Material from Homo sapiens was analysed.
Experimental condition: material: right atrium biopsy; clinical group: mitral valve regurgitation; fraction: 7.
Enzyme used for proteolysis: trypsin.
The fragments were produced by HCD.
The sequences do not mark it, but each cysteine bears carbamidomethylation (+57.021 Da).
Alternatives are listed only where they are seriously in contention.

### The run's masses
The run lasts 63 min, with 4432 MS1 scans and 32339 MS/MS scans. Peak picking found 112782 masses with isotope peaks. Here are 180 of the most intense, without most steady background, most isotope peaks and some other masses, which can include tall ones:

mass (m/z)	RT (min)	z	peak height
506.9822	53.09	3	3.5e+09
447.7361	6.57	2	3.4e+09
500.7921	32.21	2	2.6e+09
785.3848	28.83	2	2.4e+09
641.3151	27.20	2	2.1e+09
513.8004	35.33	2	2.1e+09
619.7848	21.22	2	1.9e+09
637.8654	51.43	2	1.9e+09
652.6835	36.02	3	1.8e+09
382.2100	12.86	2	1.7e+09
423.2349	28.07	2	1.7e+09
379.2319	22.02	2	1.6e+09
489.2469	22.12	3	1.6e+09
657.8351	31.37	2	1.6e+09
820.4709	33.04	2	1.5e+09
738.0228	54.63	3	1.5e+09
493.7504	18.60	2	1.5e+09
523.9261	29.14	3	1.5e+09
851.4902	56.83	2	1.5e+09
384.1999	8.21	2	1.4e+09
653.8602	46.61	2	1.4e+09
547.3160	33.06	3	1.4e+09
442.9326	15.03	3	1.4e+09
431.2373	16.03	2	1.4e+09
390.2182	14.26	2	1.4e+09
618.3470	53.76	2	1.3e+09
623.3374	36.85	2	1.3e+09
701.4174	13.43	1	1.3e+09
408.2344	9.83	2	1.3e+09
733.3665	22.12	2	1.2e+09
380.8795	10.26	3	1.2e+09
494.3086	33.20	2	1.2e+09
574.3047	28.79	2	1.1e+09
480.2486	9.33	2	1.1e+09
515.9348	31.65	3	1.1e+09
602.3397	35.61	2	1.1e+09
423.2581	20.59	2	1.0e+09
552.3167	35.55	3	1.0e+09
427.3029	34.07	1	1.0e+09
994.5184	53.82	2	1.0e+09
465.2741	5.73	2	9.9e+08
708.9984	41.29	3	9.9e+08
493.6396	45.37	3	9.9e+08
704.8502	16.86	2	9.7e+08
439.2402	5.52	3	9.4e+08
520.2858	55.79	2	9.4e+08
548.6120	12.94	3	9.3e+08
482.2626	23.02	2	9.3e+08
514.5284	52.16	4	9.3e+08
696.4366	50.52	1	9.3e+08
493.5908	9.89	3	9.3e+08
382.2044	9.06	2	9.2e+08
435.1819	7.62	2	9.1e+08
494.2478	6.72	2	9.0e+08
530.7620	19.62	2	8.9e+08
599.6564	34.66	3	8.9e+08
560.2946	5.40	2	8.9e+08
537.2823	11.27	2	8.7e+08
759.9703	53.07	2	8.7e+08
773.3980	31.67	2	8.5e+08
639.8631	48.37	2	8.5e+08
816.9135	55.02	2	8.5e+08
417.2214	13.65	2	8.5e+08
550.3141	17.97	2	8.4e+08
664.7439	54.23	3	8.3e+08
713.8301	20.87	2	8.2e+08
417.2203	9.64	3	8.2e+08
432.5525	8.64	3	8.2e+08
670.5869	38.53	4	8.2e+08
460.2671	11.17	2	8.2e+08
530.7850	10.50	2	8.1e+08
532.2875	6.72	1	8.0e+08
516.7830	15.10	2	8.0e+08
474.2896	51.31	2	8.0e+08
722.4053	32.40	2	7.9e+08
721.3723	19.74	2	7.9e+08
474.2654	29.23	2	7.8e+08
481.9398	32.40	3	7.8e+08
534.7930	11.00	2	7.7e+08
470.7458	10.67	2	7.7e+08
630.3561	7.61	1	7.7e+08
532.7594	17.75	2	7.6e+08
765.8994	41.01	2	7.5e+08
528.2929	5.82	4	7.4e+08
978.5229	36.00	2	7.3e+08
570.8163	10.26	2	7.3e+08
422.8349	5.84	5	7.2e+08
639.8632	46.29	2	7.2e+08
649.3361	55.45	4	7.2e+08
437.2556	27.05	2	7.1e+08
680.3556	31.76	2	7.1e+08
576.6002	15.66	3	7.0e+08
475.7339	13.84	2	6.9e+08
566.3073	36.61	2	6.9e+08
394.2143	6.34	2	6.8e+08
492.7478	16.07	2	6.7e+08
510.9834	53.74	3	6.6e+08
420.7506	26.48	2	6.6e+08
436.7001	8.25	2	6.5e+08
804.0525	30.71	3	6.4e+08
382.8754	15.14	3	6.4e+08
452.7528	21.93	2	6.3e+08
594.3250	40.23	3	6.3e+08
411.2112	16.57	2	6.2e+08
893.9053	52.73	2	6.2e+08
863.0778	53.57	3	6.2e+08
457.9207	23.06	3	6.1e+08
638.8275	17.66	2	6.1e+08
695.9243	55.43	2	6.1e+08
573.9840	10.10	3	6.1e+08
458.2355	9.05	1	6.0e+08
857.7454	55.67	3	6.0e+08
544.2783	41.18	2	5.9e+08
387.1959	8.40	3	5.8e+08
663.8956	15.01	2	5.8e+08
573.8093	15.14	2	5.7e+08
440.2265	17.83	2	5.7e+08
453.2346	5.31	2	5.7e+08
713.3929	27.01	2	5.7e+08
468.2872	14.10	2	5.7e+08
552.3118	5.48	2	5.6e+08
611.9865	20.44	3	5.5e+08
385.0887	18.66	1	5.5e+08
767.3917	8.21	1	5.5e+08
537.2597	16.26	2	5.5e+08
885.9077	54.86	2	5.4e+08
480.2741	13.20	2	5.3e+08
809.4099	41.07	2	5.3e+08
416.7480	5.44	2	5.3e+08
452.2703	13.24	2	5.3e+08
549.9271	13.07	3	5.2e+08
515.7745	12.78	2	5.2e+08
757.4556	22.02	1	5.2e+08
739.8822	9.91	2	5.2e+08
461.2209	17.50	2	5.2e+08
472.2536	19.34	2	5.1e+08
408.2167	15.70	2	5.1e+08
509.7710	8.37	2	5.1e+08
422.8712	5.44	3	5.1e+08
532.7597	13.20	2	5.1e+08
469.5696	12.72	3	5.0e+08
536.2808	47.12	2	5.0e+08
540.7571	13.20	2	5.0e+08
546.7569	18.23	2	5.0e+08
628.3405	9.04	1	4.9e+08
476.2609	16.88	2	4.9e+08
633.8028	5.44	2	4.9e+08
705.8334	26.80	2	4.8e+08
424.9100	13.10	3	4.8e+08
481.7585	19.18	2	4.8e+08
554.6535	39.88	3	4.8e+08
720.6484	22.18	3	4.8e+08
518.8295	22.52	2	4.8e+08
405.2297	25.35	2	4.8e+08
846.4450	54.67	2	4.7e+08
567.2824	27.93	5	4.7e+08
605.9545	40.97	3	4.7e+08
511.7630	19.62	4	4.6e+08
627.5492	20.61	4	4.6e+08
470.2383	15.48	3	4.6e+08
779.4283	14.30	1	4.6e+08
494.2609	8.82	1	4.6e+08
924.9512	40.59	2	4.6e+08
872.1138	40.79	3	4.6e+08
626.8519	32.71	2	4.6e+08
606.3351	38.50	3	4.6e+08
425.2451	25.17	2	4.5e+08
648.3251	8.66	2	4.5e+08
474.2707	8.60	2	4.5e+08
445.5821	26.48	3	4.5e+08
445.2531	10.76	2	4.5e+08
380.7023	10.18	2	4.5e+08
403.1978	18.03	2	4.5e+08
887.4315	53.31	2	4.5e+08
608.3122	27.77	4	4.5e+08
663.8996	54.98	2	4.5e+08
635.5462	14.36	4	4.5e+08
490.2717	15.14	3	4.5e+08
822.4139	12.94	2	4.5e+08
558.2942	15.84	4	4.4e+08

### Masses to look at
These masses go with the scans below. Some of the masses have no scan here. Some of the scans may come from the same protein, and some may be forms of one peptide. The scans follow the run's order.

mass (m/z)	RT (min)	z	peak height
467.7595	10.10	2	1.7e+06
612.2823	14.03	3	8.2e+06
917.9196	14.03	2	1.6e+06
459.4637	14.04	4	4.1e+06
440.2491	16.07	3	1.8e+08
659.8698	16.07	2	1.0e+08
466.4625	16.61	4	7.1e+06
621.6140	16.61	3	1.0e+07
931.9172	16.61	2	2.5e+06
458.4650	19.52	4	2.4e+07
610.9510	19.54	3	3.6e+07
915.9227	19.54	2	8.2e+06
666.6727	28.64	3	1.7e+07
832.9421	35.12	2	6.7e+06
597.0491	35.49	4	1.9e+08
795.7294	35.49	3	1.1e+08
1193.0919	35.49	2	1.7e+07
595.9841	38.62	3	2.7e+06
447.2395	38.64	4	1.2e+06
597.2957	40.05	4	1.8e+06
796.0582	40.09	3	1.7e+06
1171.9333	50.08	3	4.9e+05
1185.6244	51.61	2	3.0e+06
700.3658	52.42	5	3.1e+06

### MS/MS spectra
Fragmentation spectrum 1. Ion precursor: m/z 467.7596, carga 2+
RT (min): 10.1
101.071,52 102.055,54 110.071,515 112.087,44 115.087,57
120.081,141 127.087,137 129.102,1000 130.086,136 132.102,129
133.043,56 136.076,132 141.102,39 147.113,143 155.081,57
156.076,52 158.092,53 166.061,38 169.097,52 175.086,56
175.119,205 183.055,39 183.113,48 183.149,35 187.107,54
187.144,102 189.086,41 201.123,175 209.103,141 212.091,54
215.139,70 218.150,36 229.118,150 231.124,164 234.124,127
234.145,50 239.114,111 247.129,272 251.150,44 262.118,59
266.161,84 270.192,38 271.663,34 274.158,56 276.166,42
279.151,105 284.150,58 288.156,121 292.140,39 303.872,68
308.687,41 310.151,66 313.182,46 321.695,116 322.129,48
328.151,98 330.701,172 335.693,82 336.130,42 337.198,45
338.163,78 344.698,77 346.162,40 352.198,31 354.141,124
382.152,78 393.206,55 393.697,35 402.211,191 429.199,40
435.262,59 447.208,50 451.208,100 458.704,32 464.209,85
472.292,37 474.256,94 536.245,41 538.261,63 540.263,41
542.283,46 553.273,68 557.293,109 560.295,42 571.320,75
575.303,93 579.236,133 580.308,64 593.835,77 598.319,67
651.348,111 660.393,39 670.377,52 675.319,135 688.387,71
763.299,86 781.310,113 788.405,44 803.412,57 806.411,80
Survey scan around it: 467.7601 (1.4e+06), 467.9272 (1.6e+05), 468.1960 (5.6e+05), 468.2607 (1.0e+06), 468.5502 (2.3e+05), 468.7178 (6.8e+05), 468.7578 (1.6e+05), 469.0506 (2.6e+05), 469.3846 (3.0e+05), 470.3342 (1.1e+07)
Assigned peaks: 132.102 -> y1, 247.129 -> y2, 598.319 -> y5, 806.411 -> y7, 266.161 -> b2, 337.198 -> b3, 474.256 -> b4, 575.303 -> b5, 288.156 -> b5++, 688.387 -> b6, 344.698 -> b6++, 803.412 -> b7, 402.211 -> b7++, 580.308 -> y5-H2O, 651.348 -> y6-H2O, 788.405 -> y7-H2O, 229.118 -> b4-NH3++, 557.293 -> b5-H2O, 279.151 -> b5-H2O++, 670.377 -> b6-H2O, 335.693 -> b6-H2O++, 393.206 -> b7-H2O++, 393.697 -> b7-NH3++, 660.393 -> a6, 292.140 -> internal AHT-H2O, 310.151 -> internal AHT, 346.162 -> internal HAH, 352.198 -> internal HTI, 447.208 -> internal HAHT, 110.071 -> immonium H
Suggested sequence: KHAHTIN(deam)L
Certainty: 0.99
Also possible: none
From: LIM domain-binding protein 3 (LDB3, O75112)

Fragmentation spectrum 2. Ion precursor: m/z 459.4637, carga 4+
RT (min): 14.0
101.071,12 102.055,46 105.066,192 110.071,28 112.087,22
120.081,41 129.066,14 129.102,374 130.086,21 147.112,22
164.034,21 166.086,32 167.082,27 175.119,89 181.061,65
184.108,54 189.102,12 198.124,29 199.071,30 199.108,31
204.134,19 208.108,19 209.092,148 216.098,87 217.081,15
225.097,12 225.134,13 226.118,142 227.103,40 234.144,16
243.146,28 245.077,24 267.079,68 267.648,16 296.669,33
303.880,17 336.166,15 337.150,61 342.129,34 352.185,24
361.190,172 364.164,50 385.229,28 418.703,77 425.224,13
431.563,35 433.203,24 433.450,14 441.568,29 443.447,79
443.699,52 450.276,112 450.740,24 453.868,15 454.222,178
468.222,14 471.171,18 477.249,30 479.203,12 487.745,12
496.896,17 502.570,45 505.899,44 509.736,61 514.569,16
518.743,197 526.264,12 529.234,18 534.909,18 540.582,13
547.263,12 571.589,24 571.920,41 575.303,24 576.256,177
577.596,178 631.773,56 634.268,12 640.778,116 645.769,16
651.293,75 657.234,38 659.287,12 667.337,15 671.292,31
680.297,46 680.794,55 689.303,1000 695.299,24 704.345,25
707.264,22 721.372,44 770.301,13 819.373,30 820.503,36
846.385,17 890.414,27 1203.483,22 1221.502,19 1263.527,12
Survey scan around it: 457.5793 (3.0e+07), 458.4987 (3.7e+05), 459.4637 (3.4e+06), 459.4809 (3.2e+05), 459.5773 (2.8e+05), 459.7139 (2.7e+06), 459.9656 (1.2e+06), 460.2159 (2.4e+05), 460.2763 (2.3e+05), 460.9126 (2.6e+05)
Assigned peaks: 175.119 -> y1, 296.669 -> y4++, 721.372 -> y5, 361.190 -> y5++, 418.703 -> y6++, 454.222 -> y7++, 518.743 -> y8++, 576.256 -> y9++, 640.778 -> y10++, 689.303 -> y11++, 502.570 -> y12+++, 540.582 -> y13+++, 216.098 -> b2, 385.229 -> y3-NH3, 575.303 -> y4-NH3, 704.345 -> y5-NH3, 352.185 -> y5-H2O++, 819.373 -> y6-NH3, 890.414 -> y7-NH3, 509.736 -> y8-H2O++, 1263.527 -> y10-NH3, 631.773 -> y10-H2O++, 680.297 -> y11-H2O++, 680.794 -> y11-NH3++, 199.071 -> b2-NH3, 199.108 -> internal PE-CO, 209.092 -> internal PE-H2O, 217.081 -> internal ED-CO, 227.103 -> internal PE, 243.146 -> internal NK, 245.077 -> internal ED, 342.129 -> internal PED, 471.171 -> internal PEDE, 547.263 -> internal EW(kyn)AR, 657.234 -> internal PEDEAD, 101.071 -> immonium Q, 102.055 -> immonium E, 112.087 -> immonium R-NH3
Suggested sequence: SQNKPEDEADEW(kyn)ARR
Certainty: 0.90
Also possible: none
From: LIM domain-binding protein 3 (LDB3, O75112)

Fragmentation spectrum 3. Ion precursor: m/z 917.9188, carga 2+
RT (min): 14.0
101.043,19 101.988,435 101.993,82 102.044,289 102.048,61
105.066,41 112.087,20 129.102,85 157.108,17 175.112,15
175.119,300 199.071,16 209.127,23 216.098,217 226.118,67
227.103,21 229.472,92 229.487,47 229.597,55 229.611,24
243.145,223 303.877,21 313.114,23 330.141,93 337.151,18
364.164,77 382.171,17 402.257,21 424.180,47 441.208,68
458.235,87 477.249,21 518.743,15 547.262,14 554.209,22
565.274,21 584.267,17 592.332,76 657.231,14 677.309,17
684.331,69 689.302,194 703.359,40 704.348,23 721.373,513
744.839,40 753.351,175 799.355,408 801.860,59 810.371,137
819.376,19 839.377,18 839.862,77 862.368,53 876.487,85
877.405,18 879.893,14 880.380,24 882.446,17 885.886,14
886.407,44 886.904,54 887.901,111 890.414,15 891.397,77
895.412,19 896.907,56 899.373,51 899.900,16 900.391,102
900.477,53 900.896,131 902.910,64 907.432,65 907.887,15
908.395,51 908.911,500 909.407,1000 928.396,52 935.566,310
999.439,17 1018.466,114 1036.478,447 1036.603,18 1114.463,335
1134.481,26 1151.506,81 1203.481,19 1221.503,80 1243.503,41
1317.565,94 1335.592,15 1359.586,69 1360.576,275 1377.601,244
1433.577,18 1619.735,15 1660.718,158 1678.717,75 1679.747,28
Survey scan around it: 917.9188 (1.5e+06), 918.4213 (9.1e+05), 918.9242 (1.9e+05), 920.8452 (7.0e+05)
The same neutral mass as scan 2, in a different charge state and at about the same time. Recurring here: that scan's b2, y1, y5, y8++ and y11++.
Assigned peaks: 175.119 -> y1, 402.257 -> y3, 592.332 -> y4, 721.373 -> y5, 907.432 -> y7, 1036.478 -> y8, 518.743 -> y8++, 1151.506 -> y9, 1377.601 -> y11, 689.302 -> y11++, 753.351 -> y12++, 1619.735 -> y13, 810.371 -> y13++, 216.098 -> b2, 330.141 -> b3, 458.235 -> b4, 684.331 -> b6, 799.355 -> b7, 928.396 -> b8, 999.439 -> b9, 1114.463 -> b10, 1243.503 -> b11, 1433.577 -> b12, 1660.718 -> b14, 157.108 -> y1-H2O, 703.359 -> y5-H2O, 704.348 -> y5-NH3, 819.376 -> y6-NH3, 890.414 -> y7-NH3, 1018.466 -> y8-H2O, 1134.481 -> y9-NH3, 1359.586 -> y11-H2O, 1360.576 -> y11-NH3, 744.839 -> y12-NH3++, 801.860 -> y13-NH3++, 199.071 -> b2-NH3, 313.114 -> b3-NH3, 441.208 -> b4-NH3, 908.911 -> parent-H2O++, 909.407 -> parent-NH3++, 227.103 -> internal PE, 243.145 -> internal NK, 547.262 -> internal EW(kyn)AR, 657.231 -> internal PEDEAD, 112.087 -> immonium R-NH3
Suggested sequence: SQNKPEDEADEW(kyn)ARR
Certainty: 0.90
Also possible: none
From: LIM domain-binding protein 3 (LDB3, O75112)

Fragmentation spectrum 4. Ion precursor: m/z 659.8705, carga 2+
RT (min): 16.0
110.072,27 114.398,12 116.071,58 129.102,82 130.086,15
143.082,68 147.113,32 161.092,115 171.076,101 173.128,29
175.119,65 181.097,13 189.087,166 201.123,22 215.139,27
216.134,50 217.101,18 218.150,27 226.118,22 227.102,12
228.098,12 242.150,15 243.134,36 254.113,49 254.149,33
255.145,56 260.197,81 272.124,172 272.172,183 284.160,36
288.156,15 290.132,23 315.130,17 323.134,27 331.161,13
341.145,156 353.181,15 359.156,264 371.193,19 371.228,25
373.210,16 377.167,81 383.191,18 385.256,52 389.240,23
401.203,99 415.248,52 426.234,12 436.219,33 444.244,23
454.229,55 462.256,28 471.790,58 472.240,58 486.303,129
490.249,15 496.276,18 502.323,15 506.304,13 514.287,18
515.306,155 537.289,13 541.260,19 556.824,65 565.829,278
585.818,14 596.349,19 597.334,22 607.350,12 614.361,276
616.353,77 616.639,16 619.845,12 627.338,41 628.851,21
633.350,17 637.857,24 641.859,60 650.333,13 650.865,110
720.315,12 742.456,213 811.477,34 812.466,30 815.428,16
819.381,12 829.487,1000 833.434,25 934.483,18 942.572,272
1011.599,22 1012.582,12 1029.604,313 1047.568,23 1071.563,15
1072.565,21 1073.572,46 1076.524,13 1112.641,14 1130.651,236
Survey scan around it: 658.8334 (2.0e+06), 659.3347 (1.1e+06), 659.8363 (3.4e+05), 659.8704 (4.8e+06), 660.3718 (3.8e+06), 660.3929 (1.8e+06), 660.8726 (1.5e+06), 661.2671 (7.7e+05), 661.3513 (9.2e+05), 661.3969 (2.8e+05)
Assigned peaks: 175.119 -> y1, 272.172 -> y2, 385.256 -> y3, 486.303 -> y4, 614.361 -> y5, 742.456 -> y6, 829.487 -> y7, 415.248 -> y7++, 942.572 -> y8, 471.790 -> y8++, 1029.604 -> y9, 515.306 -> y9++, 1130.651 -> y10, 565.829 -> y10++, 616.353 -> y11++, 189.087 -> b2, 290.132 -> b3, 377.167 -> b4, 490.249 -> b5, 833.434 -> b8, 934.483 -> b9, 1047.568 -> b10, 255.145 -> y2-NH3, 596.349 -> y5-H2O, 597.334 -> y5-NH3, 811.477 -> y7-H2O, 812.466 -> y7-NH3, 1011.599 -> y9-H2O, 1012.582 -> y9-NH3, 506.304 -> y9-H2O++, 1112.641 -> y10-H2O, 556.824 -> y10-H2O++, 607.350 -> y11-H2O++, 171.076 -> b2-H2O, 272.124 -> b3-H2O, 359.156 -> b4-H2O, 472.240 -> b5-H2O, 815.428 -> b8-H2O, 161.092 -> a2, 462.256 -> a5, 650.865 -> parent-H2O++, 173.128 -> internal SI-CO, 201.123 -> internal SI, 215.139 -> internal TL, 216.134 -> internal SK, 288.156 -> internal SIS
Suggested sequence: STTSISKQTLPR
Certainty: 0.99
Also possible: none
From: LIM domain-binding protein 3 (LDB3, O75112)

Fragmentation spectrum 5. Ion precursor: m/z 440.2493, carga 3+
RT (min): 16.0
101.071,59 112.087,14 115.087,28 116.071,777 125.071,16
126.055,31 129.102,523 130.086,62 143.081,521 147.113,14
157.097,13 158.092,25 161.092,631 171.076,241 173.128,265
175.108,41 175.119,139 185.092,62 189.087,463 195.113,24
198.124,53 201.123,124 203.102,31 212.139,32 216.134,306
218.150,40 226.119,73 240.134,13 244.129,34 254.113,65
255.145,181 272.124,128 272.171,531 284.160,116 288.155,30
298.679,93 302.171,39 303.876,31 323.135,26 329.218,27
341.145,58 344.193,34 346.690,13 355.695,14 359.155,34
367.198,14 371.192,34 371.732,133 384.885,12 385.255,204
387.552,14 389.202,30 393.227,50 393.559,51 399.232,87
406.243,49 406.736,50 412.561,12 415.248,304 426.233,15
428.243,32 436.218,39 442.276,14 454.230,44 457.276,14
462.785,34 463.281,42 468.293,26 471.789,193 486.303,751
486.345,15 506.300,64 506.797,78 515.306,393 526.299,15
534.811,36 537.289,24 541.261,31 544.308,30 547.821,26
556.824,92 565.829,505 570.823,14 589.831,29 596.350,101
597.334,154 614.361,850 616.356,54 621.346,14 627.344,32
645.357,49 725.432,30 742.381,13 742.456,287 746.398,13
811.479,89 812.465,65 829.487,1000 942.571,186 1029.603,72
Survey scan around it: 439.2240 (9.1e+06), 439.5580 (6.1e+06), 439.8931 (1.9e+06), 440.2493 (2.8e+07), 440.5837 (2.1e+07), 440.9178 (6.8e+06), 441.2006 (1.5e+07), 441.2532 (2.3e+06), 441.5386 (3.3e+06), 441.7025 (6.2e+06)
The same neutral mass as scan 4, in a different charge state and at about the same time. Shared peaks include scan 4's y7, y7++, y8, y8++, y9, y9++, y10++ and y11++.
Assigned peaks: 175.119 -> y1, 272.171 -> y2, 385.255 -> y3, 486.303 -> y4, 614.361 -> y5, 742.456 -> y6, 371.732 -> y6++, 829.487 -> y7, 415.248 -> y7++, 942.571 -> y8, 471.789 -> y8++, 1029.603 -> y9, 515.306 -> y9++, 565.829 -> y10++, 616.356 -> y11++, 189.087 -> b2, 158.092 -> y1-NH3, 255.145 -> y2-NH3, 468.293 -> y4-H2O, 596.350 -> y5-H2O, 597.334 -> y5-NH3, 298.679 -> y5-H2O++, 725.432 -> y6-NH3, 811.479 -> y7-H2O, 812.465 -> y7-NH3, 406.243 -> y7-H2O++, 406.736 -> y7-NH3++, 462.785 -> y8-H2O++, 463.281 -> y8-NH3++, 506.300 -> y9-H2O++, 506.797 -> y9-NH3++, 556.824 -> y10-H2O++, 171.076 -> b2-H2O, 272.124 -> b3-H2O, 359.155 -> b4-H2O, 161.092 -> a2, 173.128 -> internal SI-CO, 175.108 -> internal TT-CO, 185.092 -> internal TT-H2O, 198.124 -> internal SK-H2O, 201.123 -> internal SI, 203.102 -> internal TT, 216.134 -> internal SK, 284.160 -> internal TSI-H2O, 288.155 -> internal SIS, 302.171 -> internal TSI, 329.218 -> internal ISK, 344.193 -> internal SKQ, 389.202 -> internal TSIS, 457.276 -> internal ISKQ, 101.071 -> immonium Q, 112.087 -> immonium R-NH3
Suggested sequence: STTSISKQTLPR
Certainty: 0.99
Also possible: none
From: LIM domain-binding protein 3 (LDB3, O75112)

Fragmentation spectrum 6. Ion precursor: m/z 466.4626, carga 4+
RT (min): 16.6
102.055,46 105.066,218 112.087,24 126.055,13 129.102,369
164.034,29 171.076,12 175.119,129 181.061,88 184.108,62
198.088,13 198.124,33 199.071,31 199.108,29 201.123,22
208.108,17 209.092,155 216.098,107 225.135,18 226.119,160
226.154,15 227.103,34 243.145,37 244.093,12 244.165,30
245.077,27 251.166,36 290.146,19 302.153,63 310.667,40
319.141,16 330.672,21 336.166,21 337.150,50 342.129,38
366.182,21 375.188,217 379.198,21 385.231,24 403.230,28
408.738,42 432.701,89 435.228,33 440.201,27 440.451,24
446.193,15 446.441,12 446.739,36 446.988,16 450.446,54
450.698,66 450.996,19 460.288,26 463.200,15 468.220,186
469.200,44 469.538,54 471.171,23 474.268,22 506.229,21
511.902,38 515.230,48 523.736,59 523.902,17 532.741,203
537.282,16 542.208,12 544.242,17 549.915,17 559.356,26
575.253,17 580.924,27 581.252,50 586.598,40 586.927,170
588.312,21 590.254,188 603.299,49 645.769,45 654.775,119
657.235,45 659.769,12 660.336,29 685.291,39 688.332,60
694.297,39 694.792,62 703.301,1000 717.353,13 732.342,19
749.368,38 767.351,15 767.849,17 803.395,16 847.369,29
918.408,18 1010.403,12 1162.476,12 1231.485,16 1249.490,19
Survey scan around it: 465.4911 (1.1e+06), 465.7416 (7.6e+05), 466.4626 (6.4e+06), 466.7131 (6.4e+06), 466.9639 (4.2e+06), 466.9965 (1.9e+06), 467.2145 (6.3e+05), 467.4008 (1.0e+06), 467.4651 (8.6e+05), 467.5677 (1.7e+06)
Against scan 2, this peptide measures about 28.00 Da heavier. The peaks in common include scan 2's b2 and y1. Shifted by that mass, divided by the ion's charge: scan 2's y4++ to 310.667, y5 to 749.368, y5++ to 375.188, y6++ to 432.701, y7++ to 468.220.
Assigned peaks: 175.119 -> y1, 310.667 -> y4++, 749.368 -> y5, 375.188 -> y5++, 432.701 -> y6++, 468.220 -> y7++, 532.741 -> y8++, 590.254 -> y9++, 654.775 -> y10++, 703.301 -> y11++, 469.200 -> y11+++, 767.351 -> y12++, 511.902 -> y12+++, 549.915 -> y13+++, 216.098 -> b2, 385.231 -> y3-NH3, 603.299 -> y4-NH3, 302.153 -> y4-NH3++, 732.342 -> y5-NH3, 366.182 -> y5-H2O++, 847.369 -> y6-NH3, 918.408 -> y7-NH3, 523.736 -> y8-H2O++, 1162.476 -> y9-NH3, 581.252 -> y9-H2O++, 645.769 -> y10-H2O++, 694.297 -> y11-H2O++, 694.792 -> y11-NH3++, 198.088 -> b2-H2O, 199.071 -> b2-NH3, 537.282 -> b5-H2O, 199.108 -> internal PE-CO, 209.092 -> internal PE-H2O, 226.154 -> internal KP, 227.103 -> internal PE, 243.145 -> internal NK, 245.077 -> internal ED, 342.129 -> internal PED, 471.171 -> internal PEDE, 542.208 -> internal PEDEA, 575.253 -> internal EW(diox)AR, 657.235 -> internal PEDEAD, 102.055 -> immonium E, 112.087 -> immonium R-NH3, 469.538 -> y11+++ 13C, 767.849 -> y12++ 13C
Suggested sequence: SQNKPEDEADEW(diox)ARR
Certainty: 0.90
Also possible: none
From: LIM domain-binding protein 3 (LDB3, O75112)

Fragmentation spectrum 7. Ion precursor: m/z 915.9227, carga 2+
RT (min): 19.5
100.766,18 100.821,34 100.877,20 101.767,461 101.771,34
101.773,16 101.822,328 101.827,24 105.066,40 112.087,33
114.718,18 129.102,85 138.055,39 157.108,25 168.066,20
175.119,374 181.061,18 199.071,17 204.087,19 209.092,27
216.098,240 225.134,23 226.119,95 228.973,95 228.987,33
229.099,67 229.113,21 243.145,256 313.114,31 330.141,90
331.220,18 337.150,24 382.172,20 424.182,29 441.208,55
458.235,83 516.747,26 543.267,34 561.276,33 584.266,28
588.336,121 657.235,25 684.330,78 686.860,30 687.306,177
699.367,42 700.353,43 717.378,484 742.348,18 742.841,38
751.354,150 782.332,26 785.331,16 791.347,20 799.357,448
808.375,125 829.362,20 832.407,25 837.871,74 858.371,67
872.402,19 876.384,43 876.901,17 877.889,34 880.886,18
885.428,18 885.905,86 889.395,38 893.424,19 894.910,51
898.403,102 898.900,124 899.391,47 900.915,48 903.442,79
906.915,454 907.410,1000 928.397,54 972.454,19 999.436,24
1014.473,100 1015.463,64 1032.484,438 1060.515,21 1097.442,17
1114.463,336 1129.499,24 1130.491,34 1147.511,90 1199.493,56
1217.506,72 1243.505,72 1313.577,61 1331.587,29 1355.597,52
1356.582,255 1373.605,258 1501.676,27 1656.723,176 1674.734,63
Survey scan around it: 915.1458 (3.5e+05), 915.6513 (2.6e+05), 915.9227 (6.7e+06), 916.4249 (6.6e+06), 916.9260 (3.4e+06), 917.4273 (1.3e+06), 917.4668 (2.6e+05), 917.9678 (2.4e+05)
Against scan 3, the neutral mass is about 3.99 Da lighter. The peaks in common include that scan's b4, b6, b7, b8, b9, b10, b11 and y1. Moved by the same mass: scan 3's b14 to 1656.723, y4 to 588.336, y5 to 717.378, y7 to 903.442, y8 to 1032.484.
Assigned peaks: 175.119 -> y1, 331.220 -> y2, 588.336 -> y4, 717.378 -> y5, 832.407 -> y6, 903.442 -> y7, 1032.484 -> y8, 516.747 -> y8++, 1147.511 -> y9, 1373.605 -> y11, 687.306 -> y11++, 751.354 -> y12++, 808.375 -> y13++, 872.402 -> y14++, 216.098 -> b2, 330.141 -> b3, 458.235 -> b4, 684.330 -> b6, 799.357 -> b7, 928.397 -> b8, 999.436 -> b9, 1114.463 -> b10, 1243.505 -> b11, 1656.723 -> b14, 157.108 -> y1-H2O, 699.367 -> y5-H2O, 700.353 -> y5-NH3, 885.428 -> y7-H2O, 1014.473 -> y8-H2O, 1015.463 -> y8-NH3, 1129.499 -> y9-H2O, 1130.491 -> y9-NH3, 1355.597 -> y11-H2O, 1356.582 -> y11-NH3, 742.348 -> y12-H2O++, 742.841 -> y12-NH3++, 199.071 -> b2-NH3, 313.114 -> b3-NH3, 441.208 -> b4-NH3, 782.332 -> b7-NH3, 1097.442 -> b10-NH3, 906.915 -> parent-H2O++, 907.410 -> parent-NH3++, 243.145 -> internal NK, 543.267 -> internal EWAR, 657.235 -> internal PEDEAD, 112.087 -> immonium R-NH3
Suggested sequence: SQNKPEDEADEWARR
Certainty: 0.99
Also possible: none
From: LIM domain-binding protein 3 (LDB3, O75112)

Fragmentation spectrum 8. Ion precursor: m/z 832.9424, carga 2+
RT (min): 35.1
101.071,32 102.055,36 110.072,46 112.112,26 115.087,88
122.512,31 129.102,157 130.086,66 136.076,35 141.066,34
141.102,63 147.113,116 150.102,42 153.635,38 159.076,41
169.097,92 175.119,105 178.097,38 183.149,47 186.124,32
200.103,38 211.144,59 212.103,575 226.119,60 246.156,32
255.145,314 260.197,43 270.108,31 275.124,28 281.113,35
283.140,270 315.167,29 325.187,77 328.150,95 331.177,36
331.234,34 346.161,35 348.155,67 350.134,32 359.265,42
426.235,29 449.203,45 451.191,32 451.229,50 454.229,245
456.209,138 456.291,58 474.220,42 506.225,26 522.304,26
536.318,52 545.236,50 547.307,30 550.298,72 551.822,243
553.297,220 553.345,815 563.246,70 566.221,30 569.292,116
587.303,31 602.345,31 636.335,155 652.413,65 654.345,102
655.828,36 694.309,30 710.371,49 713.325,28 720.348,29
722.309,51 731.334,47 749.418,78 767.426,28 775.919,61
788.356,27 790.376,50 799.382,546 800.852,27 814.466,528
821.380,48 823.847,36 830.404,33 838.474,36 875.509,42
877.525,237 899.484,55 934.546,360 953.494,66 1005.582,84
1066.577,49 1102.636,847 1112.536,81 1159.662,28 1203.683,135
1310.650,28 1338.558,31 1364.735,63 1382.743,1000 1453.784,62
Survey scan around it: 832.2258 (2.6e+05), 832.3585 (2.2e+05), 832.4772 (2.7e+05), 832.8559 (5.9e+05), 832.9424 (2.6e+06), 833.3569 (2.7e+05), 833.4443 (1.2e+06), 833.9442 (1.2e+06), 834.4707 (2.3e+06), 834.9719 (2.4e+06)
Assigned peaks: none
Suggested sequence: none found

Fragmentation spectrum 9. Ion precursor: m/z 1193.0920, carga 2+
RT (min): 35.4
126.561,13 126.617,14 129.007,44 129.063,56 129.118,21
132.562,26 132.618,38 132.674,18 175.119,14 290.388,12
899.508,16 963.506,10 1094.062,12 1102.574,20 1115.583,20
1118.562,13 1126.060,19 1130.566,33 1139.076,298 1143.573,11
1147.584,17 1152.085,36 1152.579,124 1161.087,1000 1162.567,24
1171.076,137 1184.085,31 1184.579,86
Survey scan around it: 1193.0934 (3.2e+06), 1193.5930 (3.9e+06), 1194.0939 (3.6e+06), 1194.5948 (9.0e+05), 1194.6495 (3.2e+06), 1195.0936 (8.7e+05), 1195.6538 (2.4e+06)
Assigned peaks: 175.119 -> y1, 963.506 -> y9, 1094.062 -> y19++, 899.508 -> y9-CH4SO, 1102.574 -> y10-NH3, 1161.087 -> parent-CH4SO++, 1184.085 -> parent-H2O++, 1184.579 -> parent-NH3++
Suggested sequence: TPLCGHCNNVIRGPFLVAM(ox)GR
Certainty: 0.60
Also possible: something else, probability 0.40
From: LIM domain-binding protein 3 (LDB3, O75112), if the peptide is right

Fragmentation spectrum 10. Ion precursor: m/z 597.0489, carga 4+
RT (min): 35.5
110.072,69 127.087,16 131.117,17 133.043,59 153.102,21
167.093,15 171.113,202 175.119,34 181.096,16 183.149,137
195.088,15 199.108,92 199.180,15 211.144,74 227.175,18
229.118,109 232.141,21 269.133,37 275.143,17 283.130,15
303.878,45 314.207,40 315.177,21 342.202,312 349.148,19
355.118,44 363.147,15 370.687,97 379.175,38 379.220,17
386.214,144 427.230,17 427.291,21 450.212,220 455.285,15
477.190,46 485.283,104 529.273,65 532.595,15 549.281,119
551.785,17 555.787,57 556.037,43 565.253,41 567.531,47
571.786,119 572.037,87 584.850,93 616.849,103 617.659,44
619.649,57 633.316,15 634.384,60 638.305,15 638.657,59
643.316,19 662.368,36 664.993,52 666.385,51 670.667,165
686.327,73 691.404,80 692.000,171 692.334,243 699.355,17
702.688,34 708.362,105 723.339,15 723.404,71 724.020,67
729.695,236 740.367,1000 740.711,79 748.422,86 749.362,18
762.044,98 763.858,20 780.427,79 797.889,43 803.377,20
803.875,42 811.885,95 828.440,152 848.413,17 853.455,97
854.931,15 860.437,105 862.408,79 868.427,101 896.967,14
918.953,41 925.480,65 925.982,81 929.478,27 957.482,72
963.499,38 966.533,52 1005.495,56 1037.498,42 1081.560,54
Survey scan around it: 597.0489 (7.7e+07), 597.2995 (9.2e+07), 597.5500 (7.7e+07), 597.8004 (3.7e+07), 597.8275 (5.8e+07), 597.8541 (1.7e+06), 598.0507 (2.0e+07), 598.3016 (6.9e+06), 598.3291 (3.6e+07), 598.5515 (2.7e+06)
Assigned peaks: 175.119 -> y1, 232.141 -> y2, 379.175 -> y3, 450.212 -> y4, 549.281 -> y5, 275.143 -> y5++, 662.368 -> y6, 963.499 -> y9, 616.849 -> y11++, 666.385 -> y12++, 723.404 -> y13++, 780.427 -> y14++, 860.437 -> y15++, 619.649 -> y16+++, 957.482 -> y17++, 638.657 -> y17+++, 1037.498 -> y18++, 692.000 -> y18+++, 729.695 -> y19+++, 762.044 -> y20+++, 571.786 -> y20++++, 199.108 -> b2, 862.408 -> b15++, 918.953 -> b16++, 315.177 -> y3-CH4SO, 386.214 -> y4-CH4SO, 485.283 -> y5-CH4SO, 584.850 -> y11-CH4SO++, 634.384 -> y12-CH4SO++, 691.404 -> y13-CH4SO++, 748.422 -> y14-CH4SO++, 828.440 -> y15-CH4SO++, 925.480 -> y17-CH4SO++, 1005.495 -> y18-CH4SO++, 181.096 -> b2-H2O, 171.113 -> a2, 355.118 -> internal CGH, 565.253 -> internal PLCGH, 110.072 -> immonium H, 133.043 -> immonium C(cam), 572.037 -> y20++++ 13C, 692.334 -> y18+++ 13C, 925.982 -> y17-CH4SO++ 13C
Suggested sequence: TPLCGHCNNVIRGPFLVAM(ox)GR
Certainty: 0.99
Also possible: none
From: LIM domain-binding protein 3 (LDB3, O75112)
Looks chimeric with: IDIIPNPQER (2+, m/z 597.83): 229.118 -> b2, 342.202 -> b3, 455.285 -> b4, 529.273 -> y4, 643.316 -> y5, 740.367 -> y6, 853.455 -> y7, 966.533 -> y8, 1081.560 -> y9

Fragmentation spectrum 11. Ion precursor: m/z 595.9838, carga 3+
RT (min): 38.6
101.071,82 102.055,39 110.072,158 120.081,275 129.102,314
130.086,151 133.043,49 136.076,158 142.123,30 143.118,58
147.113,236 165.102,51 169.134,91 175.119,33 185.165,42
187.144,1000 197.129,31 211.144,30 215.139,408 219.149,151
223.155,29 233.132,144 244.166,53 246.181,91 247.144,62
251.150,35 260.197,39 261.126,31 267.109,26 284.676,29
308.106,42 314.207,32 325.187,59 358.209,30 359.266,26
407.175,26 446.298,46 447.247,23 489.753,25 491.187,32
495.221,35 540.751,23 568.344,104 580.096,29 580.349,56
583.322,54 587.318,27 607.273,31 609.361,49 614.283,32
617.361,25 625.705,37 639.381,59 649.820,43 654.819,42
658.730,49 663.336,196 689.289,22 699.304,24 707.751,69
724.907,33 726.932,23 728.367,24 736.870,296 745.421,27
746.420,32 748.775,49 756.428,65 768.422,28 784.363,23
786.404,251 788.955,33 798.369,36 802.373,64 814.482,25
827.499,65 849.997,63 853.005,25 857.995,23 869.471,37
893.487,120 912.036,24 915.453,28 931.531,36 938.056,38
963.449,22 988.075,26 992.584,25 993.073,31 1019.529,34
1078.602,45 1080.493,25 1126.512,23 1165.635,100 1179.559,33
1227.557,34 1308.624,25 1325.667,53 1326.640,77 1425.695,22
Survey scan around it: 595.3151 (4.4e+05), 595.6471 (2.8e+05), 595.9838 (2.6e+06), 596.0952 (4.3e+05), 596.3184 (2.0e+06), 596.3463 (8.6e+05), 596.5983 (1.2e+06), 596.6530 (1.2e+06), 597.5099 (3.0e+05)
Assigned peaks: 147.113 -> y1, 246.181 -> y2, 359.266 -> y3, 446.298 -> y4, 609.361 -> y5, 756.428 -> y6, 893.487 -> y7, 447.247 -> y7++, 1078.602 -> y9, 1165.635 -> y10, 583.322 -> y10++, 1325.667 -> y11, 663.336 -> y11++, 736.870 -> y12++, 786.404 -> y13++, 215.139 -> b2, 314.207 -> b3, 129.102 -> y1-H2O, 130.086 -> y1-NH3, 654.819 -> y11-NH3++, 197.129 -> b2-H2O, 187.144 -> a2, 219.149 -> internal VF-CO, 247.144 -> internal VF, 308.106 -> internal FC, 407.175 -> internal VFC, 110.072 -> immonium H, 120.081 -> immonium F, 133.043 -> immonium C(cam), 136.076 -> immonium Y
Suggested sequence: TLVFCSGKHFYSLVK
Certainty: 0.99
Also possible: none
From: 2-oxoadipate dehydrogenase complex component E1 (DHTKD1, Q96HY7)

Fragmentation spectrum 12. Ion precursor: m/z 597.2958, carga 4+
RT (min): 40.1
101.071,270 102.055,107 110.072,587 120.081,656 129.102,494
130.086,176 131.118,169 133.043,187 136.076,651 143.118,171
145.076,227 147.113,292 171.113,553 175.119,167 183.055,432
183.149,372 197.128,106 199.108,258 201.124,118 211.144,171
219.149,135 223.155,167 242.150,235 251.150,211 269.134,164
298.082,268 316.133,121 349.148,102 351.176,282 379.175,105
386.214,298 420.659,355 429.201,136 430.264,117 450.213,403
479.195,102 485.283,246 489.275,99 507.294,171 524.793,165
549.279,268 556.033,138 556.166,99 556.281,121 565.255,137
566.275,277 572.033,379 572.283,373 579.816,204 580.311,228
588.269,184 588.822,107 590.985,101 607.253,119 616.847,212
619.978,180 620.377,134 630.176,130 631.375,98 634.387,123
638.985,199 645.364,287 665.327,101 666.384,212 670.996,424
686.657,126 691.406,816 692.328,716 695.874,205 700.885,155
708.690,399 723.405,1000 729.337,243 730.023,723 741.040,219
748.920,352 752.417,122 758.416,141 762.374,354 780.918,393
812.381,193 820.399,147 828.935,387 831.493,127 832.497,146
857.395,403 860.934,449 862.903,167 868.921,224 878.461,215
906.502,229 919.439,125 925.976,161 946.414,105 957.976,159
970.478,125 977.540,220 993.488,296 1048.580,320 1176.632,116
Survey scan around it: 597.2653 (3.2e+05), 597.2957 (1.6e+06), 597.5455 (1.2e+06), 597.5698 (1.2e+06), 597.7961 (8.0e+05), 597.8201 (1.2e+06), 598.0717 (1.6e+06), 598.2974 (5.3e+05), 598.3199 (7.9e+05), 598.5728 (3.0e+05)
Against scan 10, the neutral mass is about 0.99 Da heavier. Recurring here: scan 10's b2, y1, y3, y4, y5, y11++, y12++ and y13++. Moved by the same mass, divided by the ion's charge: scan 10's b15++ to 862.903, b16++ to 919.439, y14++ to 780.918, y15++ to 860.934, y16+++ to 619.978.
Assigned peaks: 175.119 -> y1, 379.175 -> y3, 450.213 -> y4, 549.279 -> y5, 616.847 -> y11++, 666.384 -> y12++, 723.405 -> y13++, 780.918 -> y14++, 860.934 -> y15++, 619.978 -> y16+++, 957.976 -> y17++, 638.985 -> y17+++, 692.328 -> y18+++, 730.023 -> y19+++, 762.374 -> y20+++, 572.033 -> y20++++, 199.108 -> b2, 862.903 -> b15++, 919.439 -> b16++, 386.214 -> y4-CH4SO, 485.283 -> y5-CH4SO, 634.387 -> y12-CH4SO++, 691.406 -> y13-CH4SO++, 748.920 -> y14-CH4SO++, 828.935 -> y15-CH4SO++, 925.976 -> y17-CH4SO++, 171.113 -> a2, 565.255 -> internal PLCGH, 110.072 -> immonium H, 120.081 -> immonium F, 133.043 -> immonium C(cam), 572.283 -> y20++++ 13C
Suggested sequence: TPLCGHCN(deam)NVIRGPFLVAM(ox)GR
Certainty: 0.95
Also possible: none
From: LIM domain-binding protein 3 (LDB3, O75112)

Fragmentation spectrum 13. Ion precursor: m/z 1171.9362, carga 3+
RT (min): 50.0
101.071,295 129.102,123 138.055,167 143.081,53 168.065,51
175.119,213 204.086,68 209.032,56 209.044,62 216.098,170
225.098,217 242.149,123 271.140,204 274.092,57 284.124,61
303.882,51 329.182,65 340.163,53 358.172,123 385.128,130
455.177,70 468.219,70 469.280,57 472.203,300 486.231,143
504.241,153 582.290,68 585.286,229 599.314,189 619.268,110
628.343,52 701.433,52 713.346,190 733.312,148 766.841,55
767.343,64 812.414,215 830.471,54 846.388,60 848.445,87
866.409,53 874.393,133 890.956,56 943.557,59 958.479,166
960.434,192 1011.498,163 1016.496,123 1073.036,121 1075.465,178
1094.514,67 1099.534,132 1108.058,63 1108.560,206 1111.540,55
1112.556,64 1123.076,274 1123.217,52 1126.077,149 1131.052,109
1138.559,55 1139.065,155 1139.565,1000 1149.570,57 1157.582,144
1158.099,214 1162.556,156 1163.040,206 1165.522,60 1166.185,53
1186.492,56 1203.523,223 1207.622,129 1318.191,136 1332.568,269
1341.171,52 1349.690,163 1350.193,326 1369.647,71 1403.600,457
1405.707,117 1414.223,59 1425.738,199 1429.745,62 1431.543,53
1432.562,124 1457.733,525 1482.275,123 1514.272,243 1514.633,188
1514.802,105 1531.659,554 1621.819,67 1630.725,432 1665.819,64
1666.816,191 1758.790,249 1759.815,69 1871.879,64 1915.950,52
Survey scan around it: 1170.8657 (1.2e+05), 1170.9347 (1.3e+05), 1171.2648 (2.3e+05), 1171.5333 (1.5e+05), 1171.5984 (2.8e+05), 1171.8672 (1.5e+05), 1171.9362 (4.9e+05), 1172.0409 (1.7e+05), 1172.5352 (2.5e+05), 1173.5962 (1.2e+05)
Assigned peaks: 701.433 -> y6, 830.471 -> y7, 943.557 -> y8, 1429.745 -> y12, 1915.950 -> y17, 958.479 -> y17++, 1108.058 -> y20++, 1157.582 -> y21++, 1349.690 -> y25++, 143.081 -> b2, 271.140 -> b3, 358.172 -> b4, 486.231 -> b5, 599.314 -> b6, 1099.534 -> b11, 129.102 -> y1-H2O, 1341.171 -> y25-NH3++, 340.163 -> b4-H2O, 468.219 -> b5-H2O, 582.290 -> b6-NH3, 101.071 -> immonium Q, 1108.560 -> y20++ 13C, 1350.193 -> y25++ 13C
Suggested sequence: AAQSQLSQGDLVVAIDGVNTDTM(ox)THLEAQNKIK via the M+2 peak
Certainty: 0.50
Also possible: AAQSQLSQGDLVVAIDGVN(deam)TDTM(ox)THLEAQNKIK via the M+1 peak, probability 0.20; AAQSQLSQ(deam)GDLVVAIDGVNTDTM(ox)THLEAQNKIK via the M+1 peak, probability 0.15
From: LIM domain-binding protein 3 (LDB3, O75112)

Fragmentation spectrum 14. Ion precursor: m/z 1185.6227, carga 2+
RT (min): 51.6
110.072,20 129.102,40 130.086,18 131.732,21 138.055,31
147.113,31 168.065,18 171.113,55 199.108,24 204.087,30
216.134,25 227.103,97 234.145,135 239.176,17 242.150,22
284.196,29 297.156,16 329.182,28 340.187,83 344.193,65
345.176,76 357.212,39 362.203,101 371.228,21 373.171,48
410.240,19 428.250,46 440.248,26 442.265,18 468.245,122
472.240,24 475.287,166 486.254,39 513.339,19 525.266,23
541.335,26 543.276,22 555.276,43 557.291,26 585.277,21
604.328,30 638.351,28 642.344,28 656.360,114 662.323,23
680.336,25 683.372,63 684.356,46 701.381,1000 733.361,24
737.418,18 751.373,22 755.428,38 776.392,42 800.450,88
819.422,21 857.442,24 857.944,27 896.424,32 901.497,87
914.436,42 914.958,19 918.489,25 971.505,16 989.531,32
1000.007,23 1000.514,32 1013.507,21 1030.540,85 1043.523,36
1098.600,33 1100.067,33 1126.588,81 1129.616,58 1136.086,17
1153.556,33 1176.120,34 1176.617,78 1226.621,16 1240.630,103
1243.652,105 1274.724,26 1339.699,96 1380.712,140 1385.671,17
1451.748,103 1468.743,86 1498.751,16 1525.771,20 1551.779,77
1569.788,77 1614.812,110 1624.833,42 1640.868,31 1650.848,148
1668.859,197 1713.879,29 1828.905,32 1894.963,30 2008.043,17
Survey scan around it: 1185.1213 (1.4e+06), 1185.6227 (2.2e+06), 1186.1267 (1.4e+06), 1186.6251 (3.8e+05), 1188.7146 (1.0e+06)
Assigned peaks: 147.113 -> y1, 234.145 -> y2, 362.203 -> y3, 475.287 -> y4, 604.328 -> y5, 701.381 -> y6, 800.450 -> y7, 901.497 -> y8, 1030.540 -> y9, 1129.616 -> y10, 1243.652 -> y11, 1380.712 -> y12, 1451.748 -> y13, 1614.812 -> y14, 1713.879 -> y15, 857.442 -> y15++, 1828.905 -> y16, 914.958 -> y16++, 971.505 -> y17++, 1000.007 -> y18++, 1043.523 -> y19++, 1100.067 -> y20++, 171.113 -> b2, 284.196 -> b3, 371.228 -> b4, 428.250 -> b5, 541.335 -> b6, 656.360 -> b7, 755.428 -> b8, 918.489 -> b9, 989.531 -> b10, 1126.588 -> b11, 1240.630 -> b12, 1339.699 -> b13, 1468.743 -> b14, 1569.788 -> b15, 1668.859 -> b16, 1894.963 -> b18, 2008.043 -> b19, 129.102 -> y1-H2O, 130.086 -> y1-NH3, 216.134 -> y2-H2O, 344.193 -> y3-H2O, 345.176 -> y3-NH3, 683.372 -> y6-H2O, 684.356 -> y6-NH3, 1013.507 -> y9-NH3, 1226.621 -> y11-NH3, 410.240 -> b5-H2O, 638.351 -> b7-H2O, 737.418 -> b8-H2O, 1551.779 -> b15-H2O, 776.392 -> b15-H2O++, 1650.848 -> b16-H2O, 513.339 -> a6, 1098.600 -> a11, 1640.868 -> a16, 1176.120 -> parent-H2O++, 1176.617 -> parent-NH3++, 199.108 -> internal PE-CO, 227.103 -> internal PE, 242.150 -> internal LQ, 329.182 -> internal LQS, 340.187 -> internal PEL, 373.171 -> internal SGLD, 468.245 -> internal PELQ, 555.276 -> internal PELQS, 110.072 -> immonium H, 857.944 -> y15++ 13C, 1000.514 -> y18++ 13C
Suggested sequence: VALSGLDVYAHNVETVPELQSK via the M+1 peak
Certainty: 0.99
Also possible: none
From: Lipoyl synthase, mitochondrial (LIAS, O43766)

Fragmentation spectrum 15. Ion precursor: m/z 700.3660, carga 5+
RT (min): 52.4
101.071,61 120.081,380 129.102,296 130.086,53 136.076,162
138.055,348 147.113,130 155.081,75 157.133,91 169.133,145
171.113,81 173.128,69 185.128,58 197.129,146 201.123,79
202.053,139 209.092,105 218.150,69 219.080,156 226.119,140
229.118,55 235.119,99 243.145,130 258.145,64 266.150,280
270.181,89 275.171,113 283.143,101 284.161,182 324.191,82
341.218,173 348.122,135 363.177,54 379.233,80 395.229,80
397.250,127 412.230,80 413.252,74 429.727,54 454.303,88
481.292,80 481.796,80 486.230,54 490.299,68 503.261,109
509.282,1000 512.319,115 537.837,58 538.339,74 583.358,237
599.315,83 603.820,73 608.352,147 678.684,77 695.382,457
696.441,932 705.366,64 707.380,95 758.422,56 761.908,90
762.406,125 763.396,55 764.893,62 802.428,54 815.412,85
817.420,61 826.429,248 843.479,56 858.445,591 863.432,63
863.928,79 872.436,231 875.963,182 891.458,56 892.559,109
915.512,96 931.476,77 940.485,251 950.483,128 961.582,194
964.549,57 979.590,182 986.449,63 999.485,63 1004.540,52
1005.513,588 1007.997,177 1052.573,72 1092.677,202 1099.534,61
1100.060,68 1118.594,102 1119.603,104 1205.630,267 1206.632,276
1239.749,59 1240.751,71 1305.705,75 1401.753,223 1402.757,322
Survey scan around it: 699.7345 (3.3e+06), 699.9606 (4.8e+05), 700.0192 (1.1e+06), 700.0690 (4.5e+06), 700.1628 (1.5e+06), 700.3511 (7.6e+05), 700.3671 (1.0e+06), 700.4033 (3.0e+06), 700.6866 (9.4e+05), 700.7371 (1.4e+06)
Assigned peaks: 147.113 -> y1, 707.380 -> y12++, 764.893 -> y13++, 815.412 -> y14++, 872.436 -> y15++, 950.483 -> y17++, 1007.997 -> y18++, 1100.060 -> y20++, 486.230 -> b5, 599.315 -> b6, 986.449 -> b10, 1099.534 -> b11, 129.102 -> y1-H2O, 130.086 -> y1-NH3, 863.432 -> y15-H2O++, 863.928 -> y15-NH3++, 999.485 -> y18-NH3++, 243.145 -> a3, 101.071 -> immonium Q
Suggested sequence: AAQSQLSQGDLVVAIDGVNTDTMTHLEAQNKIK via the M+2 peak
Certainty: 0.90
Also possible: none
From: LIM domain-binding protein 3 (LDB3, O75112)

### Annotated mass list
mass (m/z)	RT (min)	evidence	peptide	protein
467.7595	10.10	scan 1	KHAHTIN(deam)L	LDB3
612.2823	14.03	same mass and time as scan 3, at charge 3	SQNKPEDEADEW(kyn)ARR	LDB3
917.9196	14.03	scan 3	SQNKPEDEADEW(kyn)ARR	LDB3
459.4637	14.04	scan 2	SQNKPEDEADEW(kyn)ARR	LDB3
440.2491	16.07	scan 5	STTSISKQTLPR	LDB3
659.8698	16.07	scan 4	STTSISKQTLPR	LDB3
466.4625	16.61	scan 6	SQNKPEDEADEW(diox)ARR	LDB3
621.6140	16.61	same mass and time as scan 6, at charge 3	SQNKPEDEADEW(diox)ARR	LDB3
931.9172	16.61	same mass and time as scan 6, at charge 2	SQNKPEDEADEW(diox)ARR	LDB3
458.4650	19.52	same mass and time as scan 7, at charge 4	SQNKPEDEADEWARR	LDB3
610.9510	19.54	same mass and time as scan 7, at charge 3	SQNKPEDEADEWARR	LDB3
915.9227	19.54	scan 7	SQNKPEDEADEWARR	LDB3
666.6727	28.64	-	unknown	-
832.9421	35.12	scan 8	unknown	-
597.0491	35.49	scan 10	TPLCGHCNNVIRGPFLVAM(ox)GR	LDB3
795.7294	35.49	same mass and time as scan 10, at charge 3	TPLCGHCNNVIRGPFLVAM(ox)GR	LDB3
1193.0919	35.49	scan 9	TPLCGHCNNVIRGPFLVAM(ox)GR (uncertain)	LDB3, if the peptide is right
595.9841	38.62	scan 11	TLVFCSGKHFYSLVK	DHTKD1
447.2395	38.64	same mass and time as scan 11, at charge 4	TLVFCSGKHFYSLVK	DHTKD1
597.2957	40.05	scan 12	TPLCGHCN(deam)NVIRGPFLVAM(ox)GR	LDB3
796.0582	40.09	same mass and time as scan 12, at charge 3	TPLCGHCN(deam)NVIRGPFLVAM(ox)GR	LDB3
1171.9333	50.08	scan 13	AAQSQLSQGDLVVAIDGVNTDTM(ox)THLEAQNKIK via the M+2 peak (uncertain)	LDB3
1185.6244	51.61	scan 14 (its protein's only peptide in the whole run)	VALSGLDVYAHNVETVPELQSK via the M+1 peak	LIAS (rests on one peptide)
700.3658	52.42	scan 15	AAQSQLSQGDLVVAIDGVNTDTMTHLEAQNKIK via the M+2 peak	LDB3

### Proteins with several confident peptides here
- Scans 1, 2, 3, 4, 5, 6, 7, 10, 12, 13 and 15: 5 peptides of LIM domain-binding protein 3 (LDB3, O75112). These scans cover residues 38-70, 252-266, 505-516, 548-568 and 720-727 of its 727 residues. Scan 9 may belong here too.